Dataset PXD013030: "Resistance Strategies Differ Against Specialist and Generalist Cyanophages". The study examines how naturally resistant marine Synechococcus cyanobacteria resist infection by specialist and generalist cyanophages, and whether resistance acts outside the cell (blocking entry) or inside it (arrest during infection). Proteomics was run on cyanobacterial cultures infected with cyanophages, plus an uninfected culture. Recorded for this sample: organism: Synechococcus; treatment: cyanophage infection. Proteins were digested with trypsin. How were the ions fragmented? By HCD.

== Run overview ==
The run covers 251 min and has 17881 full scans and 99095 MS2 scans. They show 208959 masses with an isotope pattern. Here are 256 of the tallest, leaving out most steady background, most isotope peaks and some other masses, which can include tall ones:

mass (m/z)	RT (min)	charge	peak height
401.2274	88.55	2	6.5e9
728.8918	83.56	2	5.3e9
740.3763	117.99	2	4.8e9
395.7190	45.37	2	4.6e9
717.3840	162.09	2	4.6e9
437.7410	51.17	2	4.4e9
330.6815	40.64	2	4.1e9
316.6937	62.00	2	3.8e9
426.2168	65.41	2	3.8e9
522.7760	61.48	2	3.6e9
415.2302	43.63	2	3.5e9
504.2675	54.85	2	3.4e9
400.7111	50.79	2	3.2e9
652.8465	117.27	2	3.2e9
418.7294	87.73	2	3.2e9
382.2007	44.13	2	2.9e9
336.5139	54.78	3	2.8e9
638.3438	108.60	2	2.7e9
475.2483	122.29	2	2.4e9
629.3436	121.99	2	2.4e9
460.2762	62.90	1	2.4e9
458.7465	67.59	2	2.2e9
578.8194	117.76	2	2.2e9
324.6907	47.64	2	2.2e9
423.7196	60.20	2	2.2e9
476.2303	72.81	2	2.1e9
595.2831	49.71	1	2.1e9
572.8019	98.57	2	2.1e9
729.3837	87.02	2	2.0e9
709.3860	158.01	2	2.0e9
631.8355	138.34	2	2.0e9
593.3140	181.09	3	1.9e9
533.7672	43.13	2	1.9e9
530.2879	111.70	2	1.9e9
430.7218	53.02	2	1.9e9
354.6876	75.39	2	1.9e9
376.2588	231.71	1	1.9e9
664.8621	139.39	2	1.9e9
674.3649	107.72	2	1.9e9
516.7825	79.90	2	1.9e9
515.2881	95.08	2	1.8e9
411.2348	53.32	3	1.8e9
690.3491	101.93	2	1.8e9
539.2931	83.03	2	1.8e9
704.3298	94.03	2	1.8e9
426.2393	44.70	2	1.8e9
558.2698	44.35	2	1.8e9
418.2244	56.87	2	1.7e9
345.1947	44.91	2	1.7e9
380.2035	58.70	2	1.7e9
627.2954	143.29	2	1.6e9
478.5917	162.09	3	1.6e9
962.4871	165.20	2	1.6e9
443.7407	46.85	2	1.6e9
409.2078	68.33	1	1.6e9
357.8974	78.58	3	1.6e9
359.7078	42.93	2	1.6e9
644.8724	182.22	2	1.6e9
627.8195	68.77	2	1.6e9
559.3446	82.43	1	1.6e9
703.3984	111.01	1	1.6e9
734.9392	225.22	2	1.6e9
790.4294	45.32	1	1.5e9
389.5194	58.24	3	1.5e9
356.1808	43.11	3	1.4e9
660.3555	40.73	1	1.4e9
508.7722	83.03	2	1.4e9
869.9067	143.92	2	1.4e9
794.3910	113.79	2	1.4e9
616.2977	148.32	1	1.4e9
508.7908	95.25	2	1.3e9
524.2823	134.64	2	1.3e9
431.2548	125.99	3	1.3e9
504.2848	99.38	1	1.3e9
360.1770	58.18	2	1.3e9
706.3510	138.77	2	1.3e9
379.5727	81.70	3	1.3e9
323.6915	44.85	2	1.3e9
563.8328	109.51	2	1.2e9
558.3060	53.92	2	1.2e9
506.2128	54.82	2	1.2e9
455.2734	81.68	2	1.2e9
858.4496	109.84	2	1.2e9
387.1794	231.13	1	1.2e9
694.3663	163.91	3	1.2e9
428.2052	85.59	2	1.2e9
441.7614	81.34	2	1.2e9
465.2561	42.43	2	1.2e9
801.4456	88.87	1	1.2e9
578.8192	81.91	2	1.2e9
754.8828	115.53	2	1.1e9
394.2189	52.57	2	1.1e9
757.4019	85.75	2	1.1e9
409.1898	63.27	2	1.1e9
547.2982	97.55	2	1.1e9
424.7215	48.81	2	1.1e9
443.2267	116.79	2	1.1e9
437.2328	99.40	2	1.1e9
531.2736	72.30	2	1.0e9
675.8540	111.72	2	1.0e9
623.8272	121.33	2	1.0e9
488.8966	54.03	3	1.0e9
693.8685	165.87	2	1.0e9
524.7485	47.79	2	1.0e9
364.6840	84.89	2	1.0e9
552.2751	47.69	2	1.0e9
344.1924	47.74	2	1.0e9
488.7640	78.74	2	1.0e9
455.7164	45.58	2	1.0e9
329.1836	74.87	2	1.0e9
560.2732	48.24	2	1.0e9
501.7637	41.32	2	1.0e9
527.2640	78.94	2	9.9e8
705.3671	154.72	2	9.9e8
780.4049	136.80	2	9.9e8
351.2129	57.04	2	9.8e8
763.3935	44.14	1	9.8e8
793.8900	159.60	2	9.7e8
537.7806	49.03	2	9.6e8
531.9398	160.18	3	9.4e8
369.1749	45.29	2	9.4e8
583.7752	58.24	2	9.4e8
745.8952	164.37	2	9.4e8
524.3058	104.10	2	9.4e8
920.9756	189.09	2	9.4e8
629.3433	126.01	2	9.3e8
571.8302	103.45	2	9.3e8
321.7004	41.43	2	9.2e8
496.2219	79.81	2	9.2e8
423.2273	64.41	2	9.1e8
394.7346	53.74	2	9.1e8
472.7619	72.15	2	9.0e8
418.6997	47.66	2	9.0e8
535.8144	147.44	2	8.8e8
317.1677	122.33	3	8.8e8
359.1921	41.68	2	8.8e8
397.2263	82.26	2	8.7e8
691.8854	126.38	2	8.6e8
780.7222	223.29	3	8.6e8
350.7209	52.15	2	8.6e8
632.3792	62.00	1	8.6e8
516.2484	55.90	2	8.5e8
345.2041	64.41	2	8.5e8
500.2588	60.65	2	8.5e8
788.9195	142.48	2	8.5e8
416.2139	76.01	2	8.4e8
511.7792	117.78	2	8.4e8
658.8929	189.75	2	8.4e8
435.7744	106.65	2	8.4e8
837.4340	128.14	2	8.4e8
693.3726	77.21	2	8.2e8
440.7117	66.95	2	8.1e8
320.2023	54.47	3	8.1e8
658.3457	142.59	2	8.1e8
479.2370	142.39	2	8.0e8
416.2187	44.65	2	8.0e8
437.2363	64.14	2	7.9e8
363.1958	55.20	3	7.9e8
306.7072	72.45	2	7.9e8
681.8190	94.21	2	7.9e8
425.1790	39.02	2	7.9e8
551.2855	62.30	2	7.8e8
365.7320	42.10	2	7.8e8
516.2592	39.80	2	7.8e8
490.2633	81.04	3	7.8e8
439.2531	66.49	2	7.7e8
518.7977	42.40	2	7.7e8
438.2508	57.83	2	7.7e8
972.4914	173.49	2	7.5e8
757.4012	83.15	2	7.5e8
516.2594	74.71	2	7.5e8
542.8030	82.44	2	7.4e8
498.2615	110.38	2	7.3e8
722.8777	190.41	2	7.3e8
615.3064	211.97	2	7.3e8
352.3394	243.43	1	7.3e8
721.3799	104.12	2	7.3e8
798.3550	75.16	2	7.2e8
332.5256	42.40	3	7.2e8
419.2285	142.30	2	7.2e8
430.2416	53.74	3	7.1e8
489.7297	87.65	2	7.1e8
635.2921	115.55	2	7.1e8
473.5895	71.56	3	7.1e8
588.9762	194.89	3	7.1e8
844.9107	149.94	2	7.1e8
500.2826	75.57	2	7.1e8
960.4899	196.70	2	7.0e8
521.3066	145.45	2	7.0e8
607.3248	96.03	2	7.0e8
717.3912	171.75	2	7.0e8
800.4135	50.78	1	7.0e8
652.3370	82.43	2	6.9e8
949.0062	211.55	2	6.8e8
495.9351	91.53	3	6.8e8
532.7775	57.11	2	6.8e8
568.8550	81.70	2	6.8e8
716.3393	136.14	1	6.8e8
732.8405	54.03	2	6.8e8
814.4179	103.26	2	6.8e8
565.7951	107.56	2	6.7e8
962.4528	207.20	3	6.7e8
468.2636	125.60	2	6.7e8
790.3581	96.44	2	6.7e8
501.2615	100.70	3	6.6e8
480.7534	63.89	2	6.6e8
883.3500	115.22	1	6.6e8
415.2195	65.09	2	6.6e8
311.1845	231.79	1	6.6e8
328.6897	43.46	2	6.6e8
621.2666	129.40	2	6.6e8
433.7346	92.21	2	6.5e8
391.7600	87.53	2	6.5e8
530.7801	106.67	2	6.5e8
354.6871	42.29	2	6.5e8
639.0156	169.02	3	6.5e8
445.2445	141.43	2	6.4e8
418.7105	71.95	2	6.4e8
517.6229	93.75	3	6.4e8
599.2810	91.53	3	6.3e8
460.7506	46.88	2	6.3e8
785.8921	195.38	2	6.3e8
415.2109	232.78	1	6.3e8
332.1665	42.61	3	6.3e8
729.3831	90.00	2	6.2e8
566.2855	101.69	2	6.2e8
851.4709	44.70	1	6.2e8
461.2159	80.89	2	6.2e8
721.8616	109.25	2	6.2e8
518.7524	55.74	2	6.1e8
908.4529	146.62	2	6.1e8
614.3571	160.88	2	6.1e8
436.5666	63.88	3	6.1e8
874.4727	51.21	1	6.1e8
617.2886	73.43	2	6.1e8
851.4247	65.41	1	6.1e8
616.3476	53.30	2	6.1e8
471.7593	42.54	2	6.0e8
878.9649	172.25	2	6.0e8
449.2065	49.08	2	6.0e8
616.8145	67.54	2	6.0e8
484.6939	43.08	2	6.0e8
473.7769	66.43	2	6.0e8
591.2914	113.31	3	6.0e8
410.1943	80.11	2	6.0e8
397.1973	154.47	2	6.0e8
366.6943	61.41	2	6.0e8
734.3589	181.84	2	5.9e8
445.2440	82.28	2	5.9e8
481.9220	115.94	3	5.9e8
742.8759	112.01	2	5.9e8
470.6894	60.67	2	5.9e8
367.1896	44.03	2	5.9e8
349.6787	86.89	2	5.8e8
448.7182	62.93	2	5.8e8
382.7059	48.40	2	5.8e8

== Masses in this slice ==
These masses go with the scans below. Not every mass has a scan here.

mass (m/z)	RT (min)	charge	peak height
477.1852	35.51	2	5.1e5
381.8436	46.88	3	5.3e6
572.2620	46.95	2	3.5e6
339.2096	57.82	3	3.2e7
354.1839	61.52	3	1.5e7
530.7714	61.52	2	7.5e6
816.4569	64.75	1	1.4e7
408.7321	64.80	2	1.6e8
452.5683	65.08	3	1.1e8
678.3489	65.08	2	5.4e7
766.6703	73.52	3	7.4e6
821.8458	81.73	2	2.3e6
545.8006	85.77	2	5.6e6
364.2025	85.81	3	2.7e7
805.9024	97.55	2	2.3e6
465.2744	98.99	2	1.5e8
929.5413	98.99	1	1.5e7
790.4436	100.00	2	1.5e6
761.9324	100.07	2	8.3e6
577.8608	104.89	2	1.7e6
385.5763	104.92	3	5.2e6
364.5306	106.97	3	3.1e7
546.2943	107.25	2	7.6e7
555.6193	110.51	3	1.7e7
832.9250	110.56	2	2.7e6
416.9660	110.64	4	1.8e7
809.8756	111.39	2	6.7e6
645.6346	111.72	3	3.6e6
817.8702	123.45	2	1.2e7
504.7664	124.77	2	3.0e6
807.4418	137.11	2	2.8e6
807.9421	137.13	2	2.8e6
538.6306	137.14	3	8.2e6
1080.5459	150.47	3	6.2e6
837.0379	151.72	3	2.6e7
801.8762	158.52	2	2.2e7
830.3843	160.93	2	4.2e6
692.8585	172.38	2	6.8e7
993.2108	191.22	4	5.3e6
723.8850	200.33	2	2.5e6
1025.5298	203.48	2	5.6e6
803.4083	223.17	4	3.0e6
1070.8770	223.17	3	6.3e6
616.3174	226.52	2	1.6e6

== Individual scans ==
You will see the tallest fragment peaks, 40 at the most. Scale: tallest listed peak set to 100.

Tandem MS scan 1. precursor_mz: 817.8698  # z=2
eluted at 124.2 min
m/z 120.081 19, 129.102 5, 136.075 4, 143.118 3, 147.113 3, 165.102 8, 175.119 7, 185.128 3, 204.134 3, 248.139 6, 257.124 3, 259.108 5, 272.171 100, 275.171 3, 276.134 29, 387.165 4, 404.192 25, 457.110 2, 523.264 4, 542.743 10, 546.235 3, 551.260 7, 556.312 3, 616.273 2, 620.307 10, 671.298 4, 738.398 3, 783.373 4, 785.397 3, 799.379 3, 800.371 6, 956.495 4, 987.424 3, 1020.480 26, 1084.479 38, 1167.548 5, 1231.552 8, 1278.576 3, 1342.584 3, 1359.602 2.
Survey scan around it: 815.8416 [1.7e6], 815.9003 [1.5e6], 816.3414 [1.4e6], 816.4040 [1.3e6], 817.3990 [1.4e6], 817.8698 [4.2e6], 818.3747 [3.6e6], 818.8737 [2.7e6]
Top hit: FQQFPGM[Oxidation]YPTM[Oxidation]AGK
Confidence: confident, 99%
Peak labels:
mz,ion
147.113,y1
204.134,y2
275.171,y3
620.307,y6
783.373,y7
987.424,y9
1084.479,y10
542.743,y10++
1231.552,y11
616.273,y11++
1359.602,y12
276.134,b2
404.192,b3
551.260,b4
129.102,y1-H2O
556.312,y6-CH4SO
1020.480,y10-CH4SO
1167.548,y11-CH4SO
671.298,y12-H2O++
259.108,b2-NH3
387.165,b3-NH3
248.139,a2
523.264,a4
257.124,internal-QQ
120.081,Imm-F
136.075,Imm-Y

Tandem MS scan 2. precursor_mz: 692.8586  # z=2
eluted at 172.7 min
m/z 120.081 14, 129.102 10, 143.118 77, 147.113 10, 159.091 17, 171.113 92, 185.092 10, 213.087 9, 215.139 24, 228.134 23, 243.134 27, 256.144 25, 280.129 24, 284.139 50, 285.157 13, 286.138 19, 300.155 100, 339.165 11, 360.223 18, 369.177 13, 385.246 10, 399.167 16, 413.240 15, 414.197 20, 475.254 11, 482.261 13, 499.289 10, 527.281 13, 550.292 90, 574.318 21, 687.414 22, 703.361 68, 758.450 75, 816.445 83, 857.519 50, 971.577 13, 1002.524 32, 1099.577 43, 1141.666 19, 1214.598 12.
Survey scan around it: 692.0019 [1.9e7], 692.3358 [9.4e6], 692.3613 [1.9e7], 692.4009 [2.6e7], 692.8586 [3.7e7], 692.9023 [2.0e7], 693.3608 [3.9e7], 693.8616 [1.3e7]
Top hit: GLDPWIEVDGGVK
Confidence: confident, 99%
Peak labels:
mz,ion
147.113,y1
360.223,y4
475.254,y5
574.318,y6
703.361,y7
816.445,y8
1002.524,y9
1099.577,y10
550.292,y10++
1214.598,y11
171.113,b2
286.138,b3
129.102,y1-H2O
143.118,a2
185.092,internal-DP-CO
213.087,internal-DP
215.139,internal-IE-CO
243.134,internal-IE
256.144,internal-PW-CO
284.139,internal-PW
399.167,internal-DPW
159.091,Imm-W

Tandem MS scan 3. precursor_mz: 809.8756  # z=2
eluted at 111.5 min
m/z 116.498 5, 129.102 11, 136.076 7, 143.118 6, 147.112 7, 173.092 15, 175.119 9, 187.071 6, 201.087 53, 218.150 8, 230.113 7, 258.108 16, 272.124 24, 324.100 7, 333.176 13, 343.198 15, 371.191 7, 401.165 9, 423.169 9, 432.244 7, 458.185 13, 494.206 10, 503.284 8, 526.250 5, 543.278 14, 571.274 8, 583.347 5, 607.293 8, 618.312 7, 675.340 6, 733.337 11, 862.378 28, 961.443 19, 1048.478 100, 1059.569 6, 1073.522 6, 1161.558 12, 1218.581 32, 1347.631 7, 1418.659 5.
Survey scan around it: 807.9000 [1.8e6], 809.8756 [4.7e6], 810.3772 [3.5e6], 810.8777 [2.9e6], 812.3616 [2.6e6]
Top hit: AEAEGISVEDDAVDAK
Confidence: confident, 99%
Peak labels:
mz,ion
147.112,y1
218.150,y2
333.176,y3
432.244,y4
503.284,y5
618.312,y6
733.337,y7
862.378,y8
961.443,y9
1048.478,y10
1161.558,y11
1218.581,y12
1347.631,y13
1418.659,y14
201.087,b2
272.124,b3
401.165,b4
458.185,b5
571.274,b6
129.102,y1-H2O
173.092,a2
543.278,a6
187.071,internal-EG
258.108,internal-AEG
371.191,internal-AEGI

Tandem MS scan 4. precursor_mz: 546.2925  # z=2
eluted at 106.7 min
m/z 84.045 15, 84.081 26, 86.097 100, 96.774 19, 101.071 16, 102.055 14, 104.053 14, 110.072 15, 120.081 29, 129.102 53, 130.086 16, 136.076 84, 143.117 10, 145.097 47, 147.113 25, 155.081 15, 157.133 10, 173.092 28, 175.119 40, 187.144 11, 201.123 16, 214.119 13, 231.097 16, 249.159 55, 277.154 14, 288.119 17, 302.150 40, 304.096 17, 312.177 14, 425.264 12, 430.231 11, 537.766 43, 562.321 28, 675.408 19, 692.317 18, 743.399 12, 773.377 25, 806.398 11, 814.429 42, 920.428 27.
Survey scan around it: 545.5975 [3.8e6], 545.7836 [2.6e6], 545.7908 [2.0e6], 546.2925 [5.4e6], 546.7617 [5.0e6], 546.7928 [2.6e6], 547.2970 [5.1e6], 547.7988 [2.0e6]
Top hit: N[Deamidated]GMLLHIHR
Confidence: leaning, 80%
Peak labels:
mz,ion
175.119,y1
312.177,y2
425.264,y3
562.321,y4
675.408,y5
304.096,b3
86.097,Imm-L/I
104.053,Imm-M
110.072,Imm-H

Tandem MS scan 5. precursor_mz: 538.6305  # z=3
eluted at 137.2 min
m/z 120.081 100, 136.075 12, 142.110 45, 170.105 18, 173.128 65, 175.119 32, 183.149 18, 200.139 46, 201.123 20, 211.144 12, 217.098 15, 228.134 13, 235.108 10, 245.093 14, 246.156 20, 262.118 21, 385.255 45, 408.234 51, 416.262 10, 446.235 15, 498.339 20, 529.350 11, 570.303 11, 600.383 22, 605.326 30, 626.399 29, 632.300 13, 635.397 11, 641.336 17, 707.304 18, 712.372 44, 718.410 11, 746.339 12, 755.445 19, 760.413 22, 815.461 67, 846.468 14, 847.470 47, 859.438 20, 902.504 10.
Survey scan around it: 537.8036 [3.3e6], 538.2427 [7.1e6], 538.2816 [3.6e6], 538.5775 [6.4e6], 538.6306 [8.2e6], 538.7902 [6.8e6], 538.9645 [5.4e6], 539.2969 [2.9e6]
Top hit: LRQGDAAFEQLPIR
Confidence: confident, 99%
Peak labels:
mz,ion
175.119,y1
385.255,y3
498.339,y4
626.399,y5
755.445,y6
902.504,y7
570.303,b5
641.336,b6
712.372,b7
859.438,b8
120.081,Imm-F

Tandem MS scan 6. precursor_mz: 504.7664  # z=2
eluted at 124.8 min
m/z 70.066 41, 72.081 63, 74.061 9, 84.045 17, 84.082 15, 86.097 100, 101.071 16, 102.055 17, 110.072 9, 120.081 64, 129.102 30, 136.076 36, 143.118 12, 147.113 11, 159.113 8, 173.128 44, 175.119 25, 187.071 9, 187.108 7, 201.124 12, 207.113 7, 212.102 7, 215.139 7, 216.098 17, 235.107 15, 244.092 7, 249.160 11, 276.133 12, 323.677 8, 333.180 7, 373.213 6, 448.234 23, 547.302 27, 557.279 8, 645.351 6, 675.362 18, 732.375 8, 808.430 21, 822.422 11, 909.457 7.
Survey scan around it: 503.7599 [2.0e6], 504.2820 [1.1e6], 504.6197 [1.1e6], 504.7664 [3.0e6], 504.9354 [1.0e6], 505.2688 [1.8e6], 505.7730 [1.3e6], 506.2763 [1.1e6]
Top hit: VSFQVAMAR
Confidence: confident, 99%
Peak labels:
mz,ion
175.119,y1
448.234,y4
547.302,y5
675.362,y6
822.422,y7
909.457,y8
187.108,b2
159.113,a2
72.081,Imm-V
84.045,Imm-Q-NH3
101.071,Imm-Q
120.081,Imm-F

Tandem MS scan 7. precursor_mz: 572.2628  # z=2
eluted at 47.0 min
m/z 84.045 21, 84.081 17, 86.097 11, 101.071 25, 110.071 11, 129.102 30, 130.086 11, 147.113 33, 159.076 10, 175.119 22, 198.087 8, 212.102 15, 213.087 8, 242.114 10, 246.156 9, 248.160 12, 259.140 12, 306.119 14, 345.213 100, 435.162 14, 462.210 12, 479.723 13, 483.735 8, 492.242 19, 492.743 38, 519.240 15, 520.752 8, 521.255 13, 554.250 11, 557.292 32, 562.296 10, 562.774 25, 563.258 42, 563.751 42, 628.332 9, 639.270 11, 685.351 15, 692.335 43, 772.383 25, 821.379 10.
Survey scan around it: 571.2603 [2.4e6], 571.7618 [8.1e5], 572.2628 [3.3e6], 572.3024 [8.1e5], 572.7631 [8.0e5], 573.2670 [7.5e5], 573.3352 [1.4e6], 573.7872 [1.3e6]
Top hit: QGHEPEYGAR
Confidence: confident, 99%
Peak labels:
mz,ion
175.119,y1
246.156,y2
692.335,y6
821.379,y7
479.723,y8++
306.119,b3-NH3
435.162,b4-NH3
101.071,a1
563.258,prec-H2O++
563.751,prec-NH3++
84.045,Imm-E-H2O
110.071,Imm-H

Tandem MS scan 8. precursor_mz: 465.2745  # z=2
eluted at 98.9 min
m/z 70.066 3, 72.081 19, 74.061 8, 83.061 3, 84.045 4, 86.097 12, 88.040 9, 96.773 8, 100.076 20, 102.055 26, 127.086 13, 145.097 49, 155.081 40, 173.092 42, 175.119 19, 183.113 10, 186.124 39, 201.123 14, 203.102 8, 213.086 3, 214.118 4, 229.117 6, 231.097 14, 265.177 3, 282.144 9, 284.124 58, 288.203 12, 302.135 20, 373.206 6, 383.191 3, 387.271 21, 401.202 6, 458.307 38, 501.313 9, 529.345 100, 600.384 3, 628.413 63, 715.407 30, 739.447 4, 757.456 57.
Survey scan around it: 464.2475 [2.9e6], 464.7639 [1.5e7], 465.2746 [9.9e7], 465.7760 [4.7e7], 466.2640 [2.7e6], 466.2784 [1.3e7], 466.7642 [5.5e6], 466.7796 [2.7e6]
Top hit: ATEVAAVLR
Confidence: confident, 99%
Peak labels:
mz,ion
175.119,y1
288.203,y2
387.271,y3
458.307,y4
529.345,y5
265.177,y5++
628.413,y6
757.456,y7
173.092,b2
302.135,b3
401.202,b4
739.447,y7-H2O
155.081,b2-H2O
284.124,b3-H2O
383.191,b4-H2O
145.097,a2
373.206,a4
201.123,internal-EV-CO
203.102,internal-TE-CO
213.086,internal-TE-H2O
229.117,internal-EV
231.097,internal-TE
72.081,Imm-V
74.061,Imm-T
84.045,Imm-E-H2O
86.097,Imm-L/I
102.055,Imm-E

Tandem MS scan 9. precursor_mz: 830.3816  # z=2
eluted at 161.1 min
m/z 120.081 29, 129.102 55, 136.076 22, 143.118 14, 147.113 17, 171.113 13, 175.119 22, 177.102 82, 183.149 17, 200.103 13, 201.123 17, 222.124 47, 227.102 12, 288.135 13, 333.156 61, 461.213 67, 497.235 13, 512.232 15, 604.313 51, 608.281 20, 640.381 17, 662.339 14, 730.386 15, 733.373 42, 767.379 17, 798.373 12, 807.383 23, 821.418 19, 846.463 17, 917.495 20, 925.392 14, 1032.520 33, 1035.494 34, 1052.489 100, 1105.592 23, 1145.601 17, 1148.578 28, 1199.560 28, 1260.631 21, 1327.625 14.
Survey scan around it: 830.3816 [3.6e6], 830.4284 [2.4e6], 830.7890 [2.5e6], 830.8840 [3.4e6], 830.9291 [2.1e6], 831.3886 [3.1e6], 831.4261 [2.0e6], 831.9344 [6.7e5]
Top hit: [Carbamidomethyl]-FQQFPGMYPTMAGK
Confidence: tentative, 40%
Peak labels:
mz,ion
147.113,y1
604.313,y6
767.379,y7
1052.489,y10
1199.560,y11
1327.625,y12
333.156,b2
461.213,b3
608.281,b4
129.102,y1-H2O
177.102,a1
120.081,Imm-F
136.076,Imm-Y

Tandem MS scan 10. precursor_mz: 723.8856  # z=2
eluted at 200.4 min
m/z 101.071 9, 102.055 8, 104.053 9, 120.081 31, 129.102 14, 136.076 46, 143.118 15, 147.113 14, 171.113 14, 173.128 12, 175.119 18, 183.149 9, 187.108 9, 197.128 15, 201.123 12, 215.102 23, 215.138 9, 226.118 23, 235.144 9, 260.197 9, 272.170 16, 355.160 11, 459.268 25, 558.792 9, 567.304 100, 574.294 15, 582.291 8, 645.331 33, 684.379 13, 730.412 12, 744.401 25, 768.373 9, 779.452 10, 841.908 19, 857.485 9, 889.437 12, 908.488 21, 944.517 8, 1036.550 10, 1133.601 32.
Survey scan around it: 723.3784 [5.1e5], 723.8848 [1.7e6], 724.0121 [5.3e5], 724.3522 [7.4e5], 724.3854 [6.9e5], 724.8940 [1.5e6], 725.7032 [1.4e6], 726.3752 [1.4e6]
Top hit: VDVPQEAFMAVLK
Confidence: confident, 99%
Peak labels:
mz,ion
147.113,y1
260.197,y2
779.452,y7
908.488,y8
1036.550,y9
1133.601,y10
567.304,y10++
215.102,b2
129.102,y1-H2O
558.792,y10-NH3++
187.108,a2
355.160,internal-PQE
101.071,Imm-Q
102.055,Imm-E
104.053,Imm-M
120.081,Imm-F

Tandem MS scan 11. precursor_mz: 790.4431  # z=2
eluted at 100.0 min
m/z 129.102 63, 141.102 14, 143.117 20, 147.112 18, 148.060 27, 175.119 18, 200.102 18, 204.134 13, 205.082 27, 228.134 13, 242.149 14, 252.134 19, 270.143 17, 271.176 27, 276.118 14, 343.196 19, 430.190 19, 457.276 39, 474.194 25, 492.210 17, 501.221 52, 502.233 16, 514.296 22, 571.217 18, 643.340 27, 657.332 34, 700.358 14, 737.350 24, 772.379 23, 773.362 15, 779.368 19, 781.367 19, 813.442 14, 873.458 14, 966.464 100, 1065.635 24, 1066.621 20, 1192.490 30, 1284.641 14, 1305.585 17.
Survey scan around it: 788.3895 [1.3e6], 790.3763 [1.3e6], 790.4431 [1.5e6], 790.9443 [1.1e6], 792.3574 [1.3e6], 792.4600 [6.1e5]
Top hit: [Carbamidomethyl]-TKNNPVLIGEPGVGK
Confidence: doubtful, 20%
Lower-ranked matches: TK[Carbamidomethyl]NNPVLIGEPGVGK (doubtful, 10%); TKNNPVLIGE[Carbamidomethyl]PGVGK (doubtful, 5%)
Peak labels (first sequence):
mz,ion
147.112,y1
204.134,y2
457.276,y5
643.340,y7
1065.635,y11
129.102,y1-H2O
343.196,y4-NH3
270.143,b2-NH3

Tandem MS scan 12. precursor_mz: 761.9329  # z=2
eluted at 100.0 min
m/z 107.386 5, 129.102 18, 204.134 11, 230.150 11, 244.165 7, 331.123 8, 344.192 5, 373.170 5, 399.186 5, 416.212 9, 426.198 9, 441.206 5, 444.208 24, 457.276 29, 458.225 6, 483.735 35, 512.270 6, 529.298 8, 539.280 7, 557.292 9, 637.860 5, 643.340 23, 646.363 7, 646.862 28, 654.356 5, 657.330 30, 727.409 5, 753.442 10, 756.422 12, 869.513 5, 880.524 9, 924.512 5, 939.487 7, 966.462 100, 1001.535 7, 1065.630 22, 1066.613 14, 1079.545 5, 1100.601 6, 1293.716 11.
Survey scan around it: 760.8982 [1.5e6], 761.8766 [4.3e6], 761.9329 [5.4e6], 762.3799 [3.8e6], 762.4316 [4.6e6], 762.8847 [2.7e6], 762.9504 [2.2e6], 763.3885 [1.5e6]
Top hit: TKNNPVLIGEPGVGK
Confidence: confident, 99%
Peak labels:
mz,ion
204.134,y2
457.276,y5
643.340,y7
756.422,y8
869.513,y9
1065.630,y11
1293.716,y13
230.150,b2
344.192,b3
654.356,b6
880.524,b8
129.102,y1-H2O
441.206,b4-NH3

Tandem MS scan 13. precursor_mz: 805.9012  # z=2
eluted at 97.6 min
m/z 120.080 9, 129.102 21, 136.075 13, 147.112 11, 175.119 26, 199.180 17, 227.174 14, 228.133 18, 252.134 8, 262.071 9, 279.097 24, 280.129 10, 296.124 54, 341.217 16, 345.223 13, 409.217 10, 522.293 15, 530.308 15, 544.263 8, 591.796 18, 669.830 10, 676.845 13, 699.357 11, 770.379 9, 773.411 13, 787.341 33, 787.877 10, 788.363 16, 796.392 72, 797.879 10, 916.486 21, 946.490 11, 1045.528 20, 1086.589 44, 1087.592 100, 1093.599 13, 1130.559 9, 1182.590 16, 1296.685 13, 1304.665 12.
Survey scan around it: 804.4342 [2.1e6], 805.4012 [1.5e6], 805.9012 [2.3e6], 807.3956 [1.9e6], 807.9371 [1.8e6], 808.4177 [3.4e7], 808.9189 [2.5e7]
Top hit: EQGLHEGTIDQLNR as its M+1 isotope
Confidence: fairly confident, 90%
Peak labels:
mz,ion
175.119,y1
530.308,y4
916.486,y8
1045.528,y9
1182.590,y10
591.796,y10++
676.845,y12++
796.392,prec-H2O++

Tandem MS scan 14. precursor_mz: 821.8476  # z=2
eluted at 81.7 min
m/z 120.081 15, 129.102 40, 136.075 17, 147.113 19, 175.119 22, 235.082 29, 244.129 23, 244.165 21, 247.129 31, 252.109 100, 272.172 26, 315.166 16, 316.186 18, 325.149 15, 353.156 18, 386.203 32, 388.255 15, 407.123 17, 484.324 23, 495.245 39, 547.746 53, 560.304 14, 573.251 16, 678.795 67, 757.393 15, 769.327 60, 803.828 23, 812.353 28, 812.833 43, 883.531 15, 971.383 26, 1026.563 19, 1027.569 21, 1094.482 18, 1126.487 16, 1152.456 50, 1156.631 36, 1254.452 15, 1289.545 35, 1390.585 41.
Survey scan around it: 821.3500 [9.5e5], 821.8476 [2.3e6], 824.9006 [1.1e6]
Top hit: NHTYC[Carbamidomethyl]YNEGDLQK as its M+1 isotope
Confidence: fairly confident, 90%
Peak labels:
mz,ion
147.113,y1
388.255,y3
560.304,y5
1126.487,y9
1289.545,y10
1390.585,y11
252.109,b2
353.156,b3
1254.452,b10
129.102,y1-H2O
235.082,b2-NH3
812.833,prec-NH3++
136.075,Imm-Y

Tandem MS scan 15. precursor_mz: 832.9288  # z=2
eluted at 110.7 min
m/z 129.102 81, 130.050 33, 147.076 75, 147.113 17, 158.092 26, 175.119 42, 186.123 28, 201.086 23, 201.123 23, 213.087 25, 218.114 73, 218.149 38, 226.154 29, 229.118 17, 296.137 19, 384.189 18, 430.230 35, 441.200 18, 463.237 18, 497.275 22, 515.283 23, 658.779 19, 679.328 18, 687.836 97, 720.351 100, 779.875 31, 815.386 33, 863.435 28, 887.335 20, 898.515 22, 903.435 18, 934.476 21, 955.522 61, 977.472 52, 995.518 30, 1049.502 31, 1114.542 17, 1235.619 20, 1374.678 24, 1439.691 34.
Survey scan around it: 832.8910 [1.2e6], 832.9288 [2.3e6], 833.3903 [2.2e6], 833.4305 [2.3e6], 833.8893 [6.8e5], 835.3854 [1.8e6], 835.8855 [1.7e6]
Top hit: PKPDIHPTWYPDAK
Confidence: fairly confident, 90%
Peak labels:
mz,ion
147.113,y1
218.149,y2
430.230,y4
977.472,y8
1439.691,y12
720.351,y12++
226.154,b2
1235.619,b10
129.102,y1-H2O
201.123,y2-NH3

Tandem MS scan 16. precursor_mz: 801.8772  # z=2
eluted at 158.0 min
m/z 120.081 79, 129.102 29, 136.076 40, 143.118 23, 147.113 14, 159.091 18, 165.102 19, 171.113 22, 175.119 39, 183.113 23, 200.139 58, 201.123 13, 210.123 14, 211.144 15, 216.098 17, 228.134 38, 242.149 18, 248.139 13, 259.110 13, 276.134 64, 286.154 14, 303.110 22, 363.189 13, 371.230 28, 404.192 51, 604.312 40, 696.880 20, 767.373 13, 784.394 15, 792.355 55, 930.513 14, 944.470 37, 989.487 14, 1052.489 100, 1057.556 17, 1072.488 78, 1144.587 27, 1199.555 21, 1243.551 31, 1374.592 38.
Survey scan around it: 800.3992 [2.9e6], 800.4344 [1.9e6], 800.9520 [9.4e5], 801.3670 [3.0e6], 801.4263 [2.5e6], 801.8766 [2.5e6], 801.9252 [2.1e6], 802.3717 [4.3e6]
Compared with scan 1, the neutral mass is about 31.99 Da lighter. The peaks in common include scan 1's b2, b3 and y1. Shifted by that mass: that scan's y10 to 1052.489, y11 to 1199.555.
Top hit: FQQFPGMYPTMAGK
Confidence: fairly confident, 90%
Peak labels:
mz,ion
147.113,y1
604.312,y6
767.373,y7
1052.489,y10
1199.555,y11
276.134,b2
404.192,b3
129.102,y1-H2O
259.110,b2-NH3
248.139,a2
120.081,Imm-F
136.076,Imm-Y

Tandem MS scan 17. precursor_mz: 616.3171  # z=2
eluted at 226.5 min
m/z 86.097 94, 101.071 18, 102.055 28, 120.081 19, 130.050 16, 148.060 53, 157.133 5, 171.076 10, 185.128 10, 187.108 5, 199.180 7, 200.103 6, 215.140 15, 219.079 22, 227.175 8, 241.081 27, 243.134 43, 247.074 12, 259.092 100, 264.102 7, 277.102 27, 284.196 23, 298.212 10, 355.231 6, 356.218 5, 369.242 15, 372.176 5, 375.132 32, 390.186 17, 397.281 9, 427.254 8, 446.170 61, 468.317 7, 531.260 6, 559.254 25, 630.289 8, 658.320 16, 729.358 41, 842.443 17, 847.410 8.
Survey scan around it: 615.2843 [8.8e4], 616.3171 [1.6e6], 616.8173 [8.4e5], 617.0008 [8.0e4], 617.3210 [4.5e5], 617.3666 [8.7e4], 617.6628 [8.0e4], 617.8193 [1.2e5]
Top hit: DMQAIVALLEE
Confidence: confident, 99%
Peak labels:
mz,ion
148.060,y1
277.102,y2
390.186,y3
247.074,b2
375.132,b3
446.170,b4
559.254,b5
658.320,b6
729.358,b7
842.443,b8
130.050,y1-H2O
259.092,y2-H2O
372.176,y3-H2O
219.079,a2
531.260,a5
157.133,internal-AI-CO
185.128,internal-AI
199.180,internal-LL-CO
200.103,internal-QA
215.140,internal-LE-CO
227.175,internal-LL
243.134,internal-LE
284.196,internal-AIV
298.212,internal-ALL
355.231,internal-AIVA
356.218,internal-LLE
397.281,internal-IVAL
427.254,internal-ALLE
86.097,Imm-L/I
101.071,Imm-Q
102.055,Imm-E

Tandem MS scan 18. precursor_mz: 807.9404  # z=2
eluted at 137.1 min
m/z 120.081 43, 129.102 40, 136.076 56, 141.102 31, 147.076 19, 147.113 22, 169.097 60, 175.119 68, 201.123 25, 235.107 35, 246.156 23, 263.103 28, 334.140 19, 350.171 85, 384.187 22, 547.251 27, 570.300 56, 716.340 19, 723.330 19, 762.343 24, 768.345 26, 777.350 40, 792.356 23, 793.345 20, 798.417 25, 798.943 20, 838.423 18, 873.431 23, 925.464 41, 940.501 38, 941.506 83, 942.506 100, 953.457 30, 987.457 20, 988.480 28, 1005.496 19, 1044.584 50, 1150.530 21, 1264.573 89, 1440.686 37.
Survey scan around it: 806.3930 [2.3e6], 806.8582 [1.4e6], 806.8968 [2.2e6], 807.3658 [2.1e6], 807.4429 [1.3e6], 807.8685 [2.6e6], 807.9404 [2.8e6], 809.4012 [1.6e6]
Top hit: LRQGDAAFEQLPIR as its M+1 isotope
Confidence: tentative, 55%
Peak labels:
mz,ion
175.119,y1
1044.584,y9
570.300,b5
988.480,b9
798.943,prec-NH3++
120.081,Imm-F

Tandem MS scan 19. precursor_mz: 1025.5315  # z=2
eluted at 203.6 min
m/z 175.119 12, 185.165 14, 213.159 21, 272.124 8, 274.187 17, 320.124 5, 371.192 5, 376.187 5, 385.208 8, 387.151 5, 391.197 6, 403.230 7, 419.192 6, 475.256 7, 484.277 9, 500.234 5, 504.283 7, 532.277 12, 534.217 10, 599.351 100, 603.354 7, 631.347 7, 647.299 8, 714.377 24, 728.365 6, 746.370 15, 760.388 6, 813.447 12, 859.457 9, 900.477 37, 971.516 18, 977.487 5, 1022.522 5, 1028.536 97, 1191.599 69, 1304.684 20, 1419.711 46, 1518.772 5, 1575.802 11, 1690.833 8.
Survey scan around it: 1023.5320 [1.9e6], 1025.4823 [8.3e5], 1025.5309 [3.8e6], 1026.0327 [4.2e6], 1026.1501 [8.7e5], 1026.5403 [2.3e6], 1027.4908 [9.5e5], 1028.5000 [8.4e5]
Top hit: VLFDGVDLYGASVDPVEVR
Confidence: confident, 99%
Peak labels:
mz,ion
175.119,y1
274.187,y2
403.230,y3
599.351,y5
714.377,y6
813.447,y7
900.477,y8
971.516,y9
1028.536,y10
1191.599,y11
1304.684,y12
1419.711,y13
1518.772,y14
1575.802,y15
1690.833,y16
213.159,b2
475.256,b4
532.277,b5
631.347,b6
746.370,b7
859.457,b8
1022.522,b9
728.365,b7-H2O
185.165,a2
504.283,a5
603.354,a6
272.124,internal-DGV
320.124,internal-FDG
376.187,internal-LFD
385.208,internal-GVDL
387.151,internal-DGVD
419.192,internal-FDGV

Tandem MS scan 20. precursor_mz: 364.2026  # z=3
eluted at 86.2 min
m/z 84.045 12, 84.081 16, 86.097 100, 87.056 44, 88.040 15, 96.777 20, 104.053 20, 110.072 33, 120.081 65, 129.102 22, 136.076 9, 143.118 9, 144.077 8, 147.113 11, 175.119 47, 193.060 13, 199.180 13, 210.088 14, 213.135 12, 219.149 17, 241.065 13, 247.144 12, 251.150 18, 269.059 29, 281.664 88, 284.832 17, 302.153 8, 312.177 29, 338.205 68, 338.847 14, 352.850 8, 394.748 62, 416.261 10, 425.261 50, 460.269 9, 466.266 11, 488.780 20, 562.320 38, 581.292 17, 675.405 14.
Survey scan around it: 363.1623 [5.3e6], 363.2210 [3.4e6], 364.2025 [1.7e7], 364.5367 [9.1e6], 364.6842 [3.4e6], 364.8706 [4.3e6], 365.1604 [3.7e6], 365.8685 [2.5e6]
Top hit: NGMLLHIHR
Confidence: confident, 99%
Peak labels:
mz,ion
175.119,y1
312.177,y2
425.261,y3
213.135,y3++
562.320,y4
281.664,y4++
675.405,y5
338.205,y5++
394.748,y6++
460.269,y7++
488.780,y8++
87.056,a1
144.077,a2
251.150,internal-LH
302.153,internal-GML
86.097,Imm-L/I
104.053,Imm-M
110.072,Imm-H

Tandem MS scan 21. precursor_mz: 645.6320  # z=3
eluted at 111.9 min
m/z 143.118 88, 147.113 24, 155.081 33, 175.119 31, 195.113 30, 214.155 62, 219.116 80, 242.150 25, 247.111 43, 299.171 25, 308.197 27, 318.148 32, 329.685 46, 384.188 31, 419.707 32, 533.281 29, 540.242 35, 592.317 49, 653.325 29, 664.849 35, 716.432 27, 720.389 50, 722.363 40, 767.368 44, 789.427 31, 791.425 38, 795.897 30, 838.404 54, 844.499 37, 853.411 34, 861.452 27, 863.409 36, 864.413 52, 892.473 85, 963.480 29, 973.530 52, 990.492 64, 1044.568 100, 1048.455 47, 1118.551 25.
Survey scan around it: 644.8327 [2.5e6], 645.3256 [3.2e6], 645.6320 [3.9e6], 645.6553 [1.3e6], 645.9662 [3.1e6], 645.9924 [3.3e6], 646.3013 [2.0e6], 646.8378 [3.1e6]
Top hit: NDDFDGAADKLDPETRR
Confidence: fairly confident, 90%
Peak labels:
mz,ion
175.119,y1
329.685,y5++
664.849,y12++
722.363,y13++
795.897,y14++
853.411,y15++

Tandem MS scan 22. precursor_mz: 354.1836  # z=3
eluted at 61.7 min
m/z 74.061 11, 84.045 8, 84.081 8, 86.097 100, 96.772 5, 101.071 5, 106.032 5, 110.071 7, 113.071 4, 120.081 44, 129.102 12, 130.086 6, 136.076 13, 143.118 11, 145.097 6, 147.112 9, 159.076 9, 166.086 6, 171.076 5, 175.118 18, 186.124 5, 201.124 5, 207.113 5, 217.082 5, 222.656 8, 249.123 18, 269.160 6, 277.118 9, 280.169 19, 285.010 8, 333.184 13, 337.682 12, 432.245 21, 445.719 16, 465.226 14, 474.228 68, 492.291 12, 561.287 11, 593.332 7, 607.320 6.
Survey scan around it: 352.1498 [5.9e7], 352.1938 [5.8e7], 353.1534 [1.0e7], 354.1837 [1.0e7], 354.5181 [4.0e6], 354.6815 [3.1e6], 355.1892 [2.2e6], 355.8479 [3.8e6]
Top hit: LGTDDDRLR
Confidence: confident, 99%
Peak labels:
mz,ion
175.118,y1
222.656,y3++
280.169,y4++
337.682,y5++
445.719,y7++
474.228,y8++
465.226,y8-H2O++
143.118,a2
159.076,internal-GT
217.082,internal-TD
74.061,Imm-T
86.097,Imm-L/I

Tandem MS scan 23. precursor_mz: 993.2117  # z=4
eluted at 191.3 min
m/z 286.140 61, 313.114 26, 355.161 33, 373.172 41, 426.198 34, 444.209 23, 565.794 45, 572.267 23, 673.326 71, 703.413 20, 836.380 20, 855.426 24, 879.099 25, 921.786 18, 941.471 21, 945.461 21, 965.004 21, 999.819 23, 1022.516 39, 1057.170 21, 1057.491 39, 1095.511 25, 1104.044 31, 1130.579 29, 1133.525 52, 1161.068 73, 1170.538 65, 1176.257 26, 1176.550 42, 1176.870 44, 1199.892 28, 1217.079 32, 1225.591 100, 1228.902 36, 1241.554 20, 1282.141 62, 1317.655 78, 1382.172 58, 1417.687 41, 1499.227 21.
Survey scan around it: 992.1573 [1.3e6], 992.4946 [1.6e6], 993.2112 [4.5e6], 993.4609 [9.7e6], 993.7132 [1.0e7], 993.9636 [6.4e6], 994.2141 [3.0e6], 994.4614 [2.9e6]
Top hit: DGLSAQNDGDYAEALENYDEALKLEDNPTDRGETLK
Confidence: confident, 99%
Peak labels:
mz,ion
703.413,y6
1130.579,y10
565.794,y10++
965.004,y17++
1022.516,y18++
1104.044,y19++
1161.068,y20++
1225.591,y21++
1282.141,y22++
1317.655,y23++
1382.172,y24++
921.786,y24+++
1417.687,y25++
945.461,y25+++
1499.227,y26++
999.819,y26+++
1057.170,y28+++
1095.511,y29+++
1133.525,y30+++
1199.892,y32+++
1228.902,y33+++
286.140,b3
373.172,b4
444.209,b5
572.267,b6
1217.079,y21-NH3++
355.161,b4-H2O
426.198,b5-H2O

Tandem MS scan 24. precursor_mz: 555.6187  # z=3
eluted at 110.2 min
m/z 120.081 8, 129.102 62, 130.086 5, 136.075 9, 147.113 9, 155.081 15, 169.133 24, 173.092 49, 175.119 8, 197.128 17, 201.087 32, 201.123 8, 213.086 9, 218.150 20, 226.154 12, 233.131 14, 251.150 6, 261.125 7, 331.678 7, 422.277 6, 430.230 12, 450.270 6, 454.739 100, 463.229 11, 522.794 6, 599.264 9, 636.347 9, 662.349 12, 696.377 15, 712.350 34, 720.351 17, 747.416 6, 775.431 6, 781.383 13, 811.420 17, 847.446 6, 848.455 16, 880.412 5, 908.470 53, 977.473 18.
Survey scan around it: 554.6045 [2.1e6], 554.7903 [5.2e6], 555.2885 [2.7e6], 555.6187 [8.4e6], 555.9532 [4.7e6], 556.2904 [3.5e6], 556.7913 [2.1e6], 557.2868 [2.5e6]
The same neutral mass as scan 15, at another charge and at about the same time. Recurring here: scan 15's b2, y1, y2, y4, y8 and y12++.
Top hit: PKPDIHPTWYPDAK
Confidence: fairly confident, 90%
Peak labels:
mz,ion
147.113,y1
218.150,y2
430.230,y4
880.412,y7
977.473,y8
720.351,y12++
226.154,b2
129.102,y1-H2O
130.086,y1-NH3
201.123,y2-NH3
136.075,Imm-Y

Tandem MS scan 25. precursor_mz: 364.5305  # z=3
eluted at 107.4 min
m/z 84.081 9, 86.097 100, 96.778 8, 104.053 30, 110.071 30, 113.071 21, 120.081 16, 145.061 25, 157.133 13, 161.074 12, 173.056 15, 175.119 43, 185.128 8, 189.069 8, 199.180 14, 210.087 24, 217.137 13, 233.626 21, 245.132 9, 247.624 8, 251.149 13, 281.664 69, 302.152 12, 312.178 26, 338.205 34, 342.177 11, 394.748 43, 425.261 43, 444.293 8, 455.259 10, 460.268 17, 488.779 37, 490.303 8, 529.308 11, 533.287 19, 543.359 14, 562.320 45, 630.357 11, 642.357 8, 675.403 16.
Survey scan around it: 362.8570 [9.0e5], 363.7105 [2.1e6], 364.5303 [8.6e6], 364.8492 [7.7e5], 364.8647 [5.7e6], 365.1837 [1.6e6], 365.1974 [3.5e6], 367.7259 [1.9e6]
Relative to scan 20, this peptide measures about 0.98 Da heavier. Recurring here: scan 20's y3, y4, y4++, y5, y5++, y6++, y7++ and y8++.
Top hit: N[Deamidated]GMLLHIHR
Confidence: confident, 99%
Peak labels:
mz,ion
175.119,y1
312.178,y2
425.261,y3
562.320,y4
281.664,y4++
675.403,y5
338.205,y5++
394.748,y6++
460.268,y7++
488.779,y8++
173.056,b2
145.061,a2
161.074,internal-GM-CO
189.069,internal-GM
217.137,internal-ML-CO
245.132,internal-ML
251.149,internal-LH
302.152,internal-GML
86.097,Imm-L/I
104.053,Imm-M
110.071,Imm-H

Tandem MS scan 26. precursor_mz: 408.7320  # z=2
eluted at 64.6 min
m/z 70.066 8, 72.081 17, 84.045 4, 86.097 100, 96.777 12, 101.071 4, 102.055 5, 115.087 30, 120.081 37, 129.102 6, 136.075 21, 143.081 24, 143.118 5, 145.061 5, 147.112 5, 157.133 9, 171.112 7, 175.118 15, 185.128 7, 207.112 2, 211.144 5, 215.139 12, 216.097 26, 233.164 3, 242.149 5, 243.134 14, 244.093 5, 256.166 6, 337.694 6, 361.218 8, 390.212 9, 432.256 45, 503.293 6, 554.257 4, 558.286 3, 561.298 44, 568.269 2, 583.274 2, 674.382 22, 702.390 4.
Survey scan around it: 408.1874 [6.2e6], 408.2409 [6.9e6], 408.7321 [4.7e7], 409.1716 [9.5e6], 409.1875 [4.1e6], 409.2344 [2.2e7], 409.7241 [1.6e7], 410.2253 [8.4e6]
Top hit: AALEASVR
Confidence: confident, 99%
Peak labels:
mz,ion
175.118,y1
361.218,y3
432.256,y4
561.298,y5
674.382,y6
337.694,y6++
143.081,b2
256.166,b3
115.087,a2
157.133,internal-AL-CO
185.128,internal-AL
215.139,internal-LE-CO
243.134,internal-LE
72.081,Imm-V
84.045,Imm-E-H2O
86.097,Imm-L/I
102.055,Imm-E

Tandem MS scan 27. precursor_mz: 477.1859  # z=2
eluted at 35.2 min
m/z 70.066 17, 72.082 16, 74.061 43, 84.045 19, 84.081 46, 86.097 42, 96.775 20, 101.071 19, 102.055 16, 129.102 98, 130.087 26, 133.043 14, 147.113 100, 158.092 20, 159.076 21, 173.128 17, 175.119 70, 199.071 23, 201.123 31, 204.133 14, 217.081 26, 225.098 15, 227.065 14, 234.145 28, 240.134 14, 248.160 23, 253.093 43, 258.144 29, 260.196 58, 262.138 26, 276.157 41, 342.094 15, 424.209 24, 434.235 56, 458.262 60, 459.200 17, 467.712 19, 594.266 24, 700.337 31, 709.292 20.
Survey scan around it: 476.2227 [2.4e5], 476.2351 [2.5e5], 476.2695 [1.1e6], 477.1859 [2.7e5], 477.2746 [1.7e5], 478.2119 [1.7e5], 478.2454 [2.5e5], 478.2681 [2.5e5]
Top hit: EDDC[Carbamidomethyl]GTTR
Confidence: confident, 99%
Peak labels:
mz,ion
175.119,y1
434.235,y4
594.266,y5
709.292,y6
158.092,y1-NH3
227.065,b2-H2O
342.094,b3-H2O
102.055,a1
217.081,a2
74.061,Imm-T
84.045,Imm-E-H2O
133.043,Imm-C(cam)

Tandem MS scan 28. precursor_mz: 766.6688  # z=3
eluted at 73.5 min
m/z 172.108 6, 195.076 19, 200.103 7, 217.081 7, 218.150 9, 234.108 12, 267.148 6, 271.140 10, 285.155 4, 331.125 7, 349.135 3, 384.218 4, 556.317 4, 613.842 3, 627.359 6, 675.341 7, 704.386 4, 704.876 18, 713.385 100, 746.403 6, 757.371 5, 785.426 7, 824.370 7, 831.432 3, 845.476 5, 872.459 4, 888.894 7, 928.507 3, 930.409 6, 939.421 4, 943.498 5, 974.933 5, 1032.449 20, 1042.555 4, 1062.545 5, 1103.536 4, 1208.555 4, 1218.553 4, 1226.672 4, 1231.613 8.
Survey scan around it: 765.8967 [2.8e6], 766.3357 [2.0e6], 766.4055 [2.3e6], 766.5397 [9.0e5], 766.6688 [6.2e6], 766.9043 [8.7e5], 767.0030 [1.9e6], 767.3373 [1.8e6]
Top hit: RSLQAASASAC[Carbamidomethyl]DKADDETADTN as its M+1 isotope
Confidence: confident, 99%
Peak labels:
mz,ion
234.108,y2
349.135,y3
556.317,b5
627.359,b6
785.426,b8
872.459,b9
943.498,b10
1103.536,b11
1218.553,b12
824.370,b16++
888.894,b17++
939.421,b18++
974.933,b19++
1032.449,b20++
217.081,y2-NH3
331.125,y3-H2O
930.409,b18-H2O++
271.140,internal-QAA

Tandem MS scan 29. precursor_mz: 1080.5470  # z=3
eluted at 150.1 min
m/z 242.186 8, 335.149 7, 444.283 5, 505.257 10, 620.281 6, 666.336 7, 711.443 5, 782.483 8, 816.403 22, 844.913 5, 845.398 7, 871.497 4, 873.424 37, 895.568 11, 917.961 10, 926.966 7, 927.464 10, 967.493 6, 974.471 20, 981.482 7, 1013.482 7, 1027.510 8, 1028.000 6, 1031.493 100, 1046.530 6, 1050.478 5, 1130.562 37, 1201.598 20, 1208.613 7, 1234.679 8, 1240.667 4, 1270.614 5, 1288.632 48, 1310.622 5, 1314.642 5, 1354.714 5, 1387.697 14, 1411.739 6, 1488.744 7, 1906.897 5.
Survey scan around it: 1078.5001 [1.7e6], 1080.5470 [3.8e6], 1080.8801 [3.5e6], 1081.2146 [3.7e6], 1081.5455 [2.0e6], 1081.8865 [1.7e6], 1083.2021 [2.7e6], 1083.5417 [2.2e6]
Top hit: LKPTATVALSEENGPDQTVSAVGTGPVDAVC[Carbamidomethyl]R
Confidence: confident, 99%
Peak labels:
mz,ion
335.149,y2
505.257,y4
620.281,y5
816.403,y7
873.424,y8
974.471,y9
1031.493,y10
1130.562,y11
1201.598,y12
1288.632,y13
1387.697,y14
1488.744,y15
1314.642,y26++
242.186,b2
711.443,b7
782.483,b8
895.568,b9
1240.667,b12
1354.714,b13
1411.739,b14
926.966,b18++
1013.482,y10-H2O
1270.614,y13-H2O
917.961,b18-H2O++
967.493,b19-H2O++
1046.530,b21-H2O++
927.464,b18++ isotope

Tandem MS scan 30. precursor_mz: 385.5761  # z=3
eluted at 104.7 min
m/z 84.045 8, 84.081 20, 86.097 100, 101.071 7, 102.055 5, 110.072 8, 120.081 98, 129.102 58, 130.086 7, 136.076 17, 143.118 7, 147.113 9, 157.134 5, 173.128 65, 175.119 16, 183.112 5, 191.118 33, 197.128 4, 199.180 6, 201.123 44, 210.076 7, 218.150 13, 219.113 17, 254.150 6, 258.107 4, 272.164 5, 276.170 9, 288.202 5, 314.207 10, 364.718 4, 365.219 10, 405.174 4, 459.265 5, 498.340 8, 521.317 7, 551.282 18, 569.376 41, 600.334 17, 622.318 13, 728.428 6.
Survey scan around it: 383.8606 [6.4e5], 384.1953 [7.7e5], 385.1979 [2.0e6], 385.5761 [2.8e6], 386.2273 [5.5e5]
Top hit: LSIIKPDAVAK
Confidence: confident, 99%
Peak labels:
mz,ion
147.113,y1
218.150,y2
600.334,y6
728.428,y7
364.718,y7++
521.317,y10++
201.123,b2
314.207,b3
129.102,y1-H2O
130.086,y1-NH3
183.112,b2-H2O
173.128,a2
84.081,Imm-K-NH3
86.097,Imm-L/I

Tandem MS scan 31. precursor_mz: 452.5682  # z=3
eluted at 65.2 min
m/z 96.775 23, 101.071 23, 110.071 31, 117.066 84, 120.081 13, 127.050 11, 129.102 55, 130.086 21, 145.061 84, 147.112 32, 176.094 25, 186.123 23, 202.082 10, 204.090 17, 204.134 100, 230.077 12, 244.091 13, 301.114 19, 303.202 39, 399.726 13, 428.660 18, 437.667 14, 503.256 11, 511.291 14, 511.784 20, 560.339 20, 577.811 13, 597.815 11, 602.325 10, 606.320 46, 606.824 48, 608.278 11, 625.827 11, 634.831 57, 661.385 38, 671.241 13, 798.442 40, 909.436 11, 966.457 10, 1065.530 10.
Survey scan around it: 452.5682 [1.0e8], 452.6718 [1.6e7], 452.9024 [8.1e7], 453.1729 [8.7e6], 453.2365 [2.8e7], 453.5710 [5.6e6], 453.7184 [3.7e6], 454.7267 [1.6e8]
Top hit: SGGDQLHTGTVVGK
Confidence: confident, 99%
Peak labels:
mz,ion
147.112,y1
204.134,y2
303.202,y3
560.339,y6
661.385,y7
798.442,y8
399.726,y8++
577.811,y11++
606.320,y12++
634.831,y13++
145.061,b2
202.082,b3
129.102,y1-H2O
130.086,y1-NH3
186.123,y2-H2O
511.291,y10-H2O++
511.784,y10-NH3++
625.827,y13-H2O++
127.050,b2-H2O
117.066,a2
230.077,internal-GGD
244.091,internal-DQ
301.114,internal-GDQ
101.071,Imm-Q
110.071,Imm-H
606.824,y12++ isotope

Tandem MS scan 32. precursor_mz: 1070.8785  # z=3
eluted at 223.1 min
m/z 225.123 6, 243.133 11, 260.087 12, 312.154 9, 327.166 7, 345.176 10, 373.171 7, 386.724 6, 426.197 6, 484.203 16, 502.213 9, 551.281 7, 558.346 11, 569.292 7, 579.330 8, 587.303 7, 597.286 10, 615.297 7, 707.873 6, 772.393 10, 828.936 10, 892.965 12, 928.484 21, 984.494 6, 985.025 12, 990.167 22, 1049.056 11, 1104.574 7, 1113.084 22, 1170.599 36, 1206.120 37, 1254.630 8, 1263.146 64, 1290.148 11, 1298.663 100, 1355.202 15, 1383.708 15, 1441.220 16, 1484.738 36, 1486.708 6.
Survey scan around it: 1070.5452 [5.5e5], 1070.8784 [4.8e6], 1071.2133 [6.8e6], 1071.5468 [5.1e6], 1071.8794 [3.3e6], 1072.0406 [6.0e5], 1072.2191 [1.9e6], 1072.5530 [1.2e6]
Top hit: EISN[Deamidated]GIANADQQLAQLEQEGQTVVDQVRR
Confidence: fairly confident, 90%
Peak labels:
mz,ion
558.346,y4
386.724,y6++
707.873,y12++
772.393,y13++
828.936,y14++
892.965,y15++
928.484,y16++
985.025,y17++
1049.056,y18++
1113.084,y19++
1170.599,y20++
1206.120,y21++
1263.146,y22++
1298.663,y23++
1355.202,y24++
1383.708,y25++
1441.220,y26++
1484.738,y27++
990.167,y27+++
243.133,b2
502.213,b5
615.297,b6
1104.574,y19-NH3++
1254.630,y22-NH3++
1290.148,y23-NH3++
225.123,b2-H2O
312.154,b3-H2O
484.203,b5-H2O
597.286,b6-H2O
587.303,a6
260.087,internal-SN[Deamidated]G
373.171,internal-ISN[Deamidated]G

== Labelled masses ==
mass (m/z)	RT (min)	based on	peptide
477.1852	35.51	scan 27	EDDC[Carbamidomethyl]GTTR
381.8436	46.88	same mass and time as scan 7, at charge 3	QGHEPEYGAR
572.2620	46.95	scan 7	QGHEPEYGAR
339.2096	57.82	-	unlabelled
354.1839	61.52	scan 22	LGTDDDRLR
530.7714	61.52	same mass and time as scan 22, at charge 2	LGTDDDRLR
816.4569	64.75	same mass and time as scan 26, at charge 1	AALEASVR
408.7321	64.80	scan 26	AALEASVR
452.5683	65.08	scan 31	SGGDQLHTGTVVGK
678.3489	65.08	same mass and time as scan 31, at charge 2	SGGDQLHTGTVVGK
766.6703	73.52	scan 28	RSLQAASASAC[Carbamidomethyl]DKADDETADTN as its M+1 isotope
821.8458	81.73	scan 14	NHTYC[Carbamidomethyl]YNEGDLQK as its M+1 isotope
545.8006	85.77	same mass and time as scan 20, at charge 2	NGMLLHIHR
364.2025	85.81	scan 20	NGMLLHIHR
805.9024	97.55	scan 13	EQGLHEGTIDQLNR as its M+1 isotope
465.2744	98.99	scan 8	ATEVAAVLR
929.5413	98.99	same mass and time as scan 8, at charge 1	ATEVAAVLR
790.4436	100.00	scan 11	[Carbamidomethyl]-TKNNPVLIGEPGVGK (only a guess)
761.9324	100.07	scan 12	TKNNPVLIGEPGVGK
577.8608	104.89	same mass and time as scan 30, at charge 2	LSIIKPDAVAK
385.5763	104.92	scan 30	LSIIKPDAVAK
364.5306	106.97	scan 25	N[Deamidated]GMLLHIHR
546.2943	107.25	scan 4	N[Deamidated]GMLLHIHR (uncertain)
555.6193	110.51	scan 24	PKPDIHPTWYPDAK
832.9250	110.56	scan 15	PKPDIHPTWYPDAK
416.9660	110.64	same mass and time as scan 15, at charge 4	PKPDIHPTWYPDAK
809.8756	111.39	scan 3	AEAEGISVEDDAVDAK
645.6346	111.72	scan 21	NDDFDGAADKLDPETRR
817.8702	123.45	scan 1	FQQFPGM[Oxidation]YPTM[Oxidation]AGK
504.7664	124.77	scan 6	VSFQVAMAR
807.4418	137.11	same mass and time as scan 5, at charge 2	LRQGDAAFEQLPIR
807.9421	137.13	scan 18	LRQGDAAFEQLPIR as its M+1 isotope (uncertain)
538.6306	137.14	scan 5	LRQGDAAFEQLPIR
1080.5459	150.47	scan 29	LKPTATVALSEENGPDQTVSAVGTGPVDAVC[Carbamidomethyl]R
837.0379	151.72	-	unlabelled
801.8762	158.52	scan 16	FQQFPGMYPTMAGK
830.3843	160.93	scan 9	[Carbamidomethyl]-FQQFPGMYPTMAGK (only a guess)
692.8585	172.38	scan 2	GLDPWIEVDGGVK
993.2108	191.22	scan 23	DGLSAQNDGDYAEALENYDEALKLEDNPTDRGETLK
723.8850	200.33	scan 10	VDVPQEAFMAVLK
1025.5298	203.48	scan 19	VLFDGVDLYGASVDPVEVR
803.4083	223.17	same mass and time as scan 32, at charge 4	EISN[Deamidated]GIANADQQLAQLEQEGQTVVDQVRR
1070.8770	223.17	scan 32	EISN[Deamidated]GIANADQQLAQLEQEGQTVVDQVRR
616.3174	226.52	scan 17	DMQAIVALLEE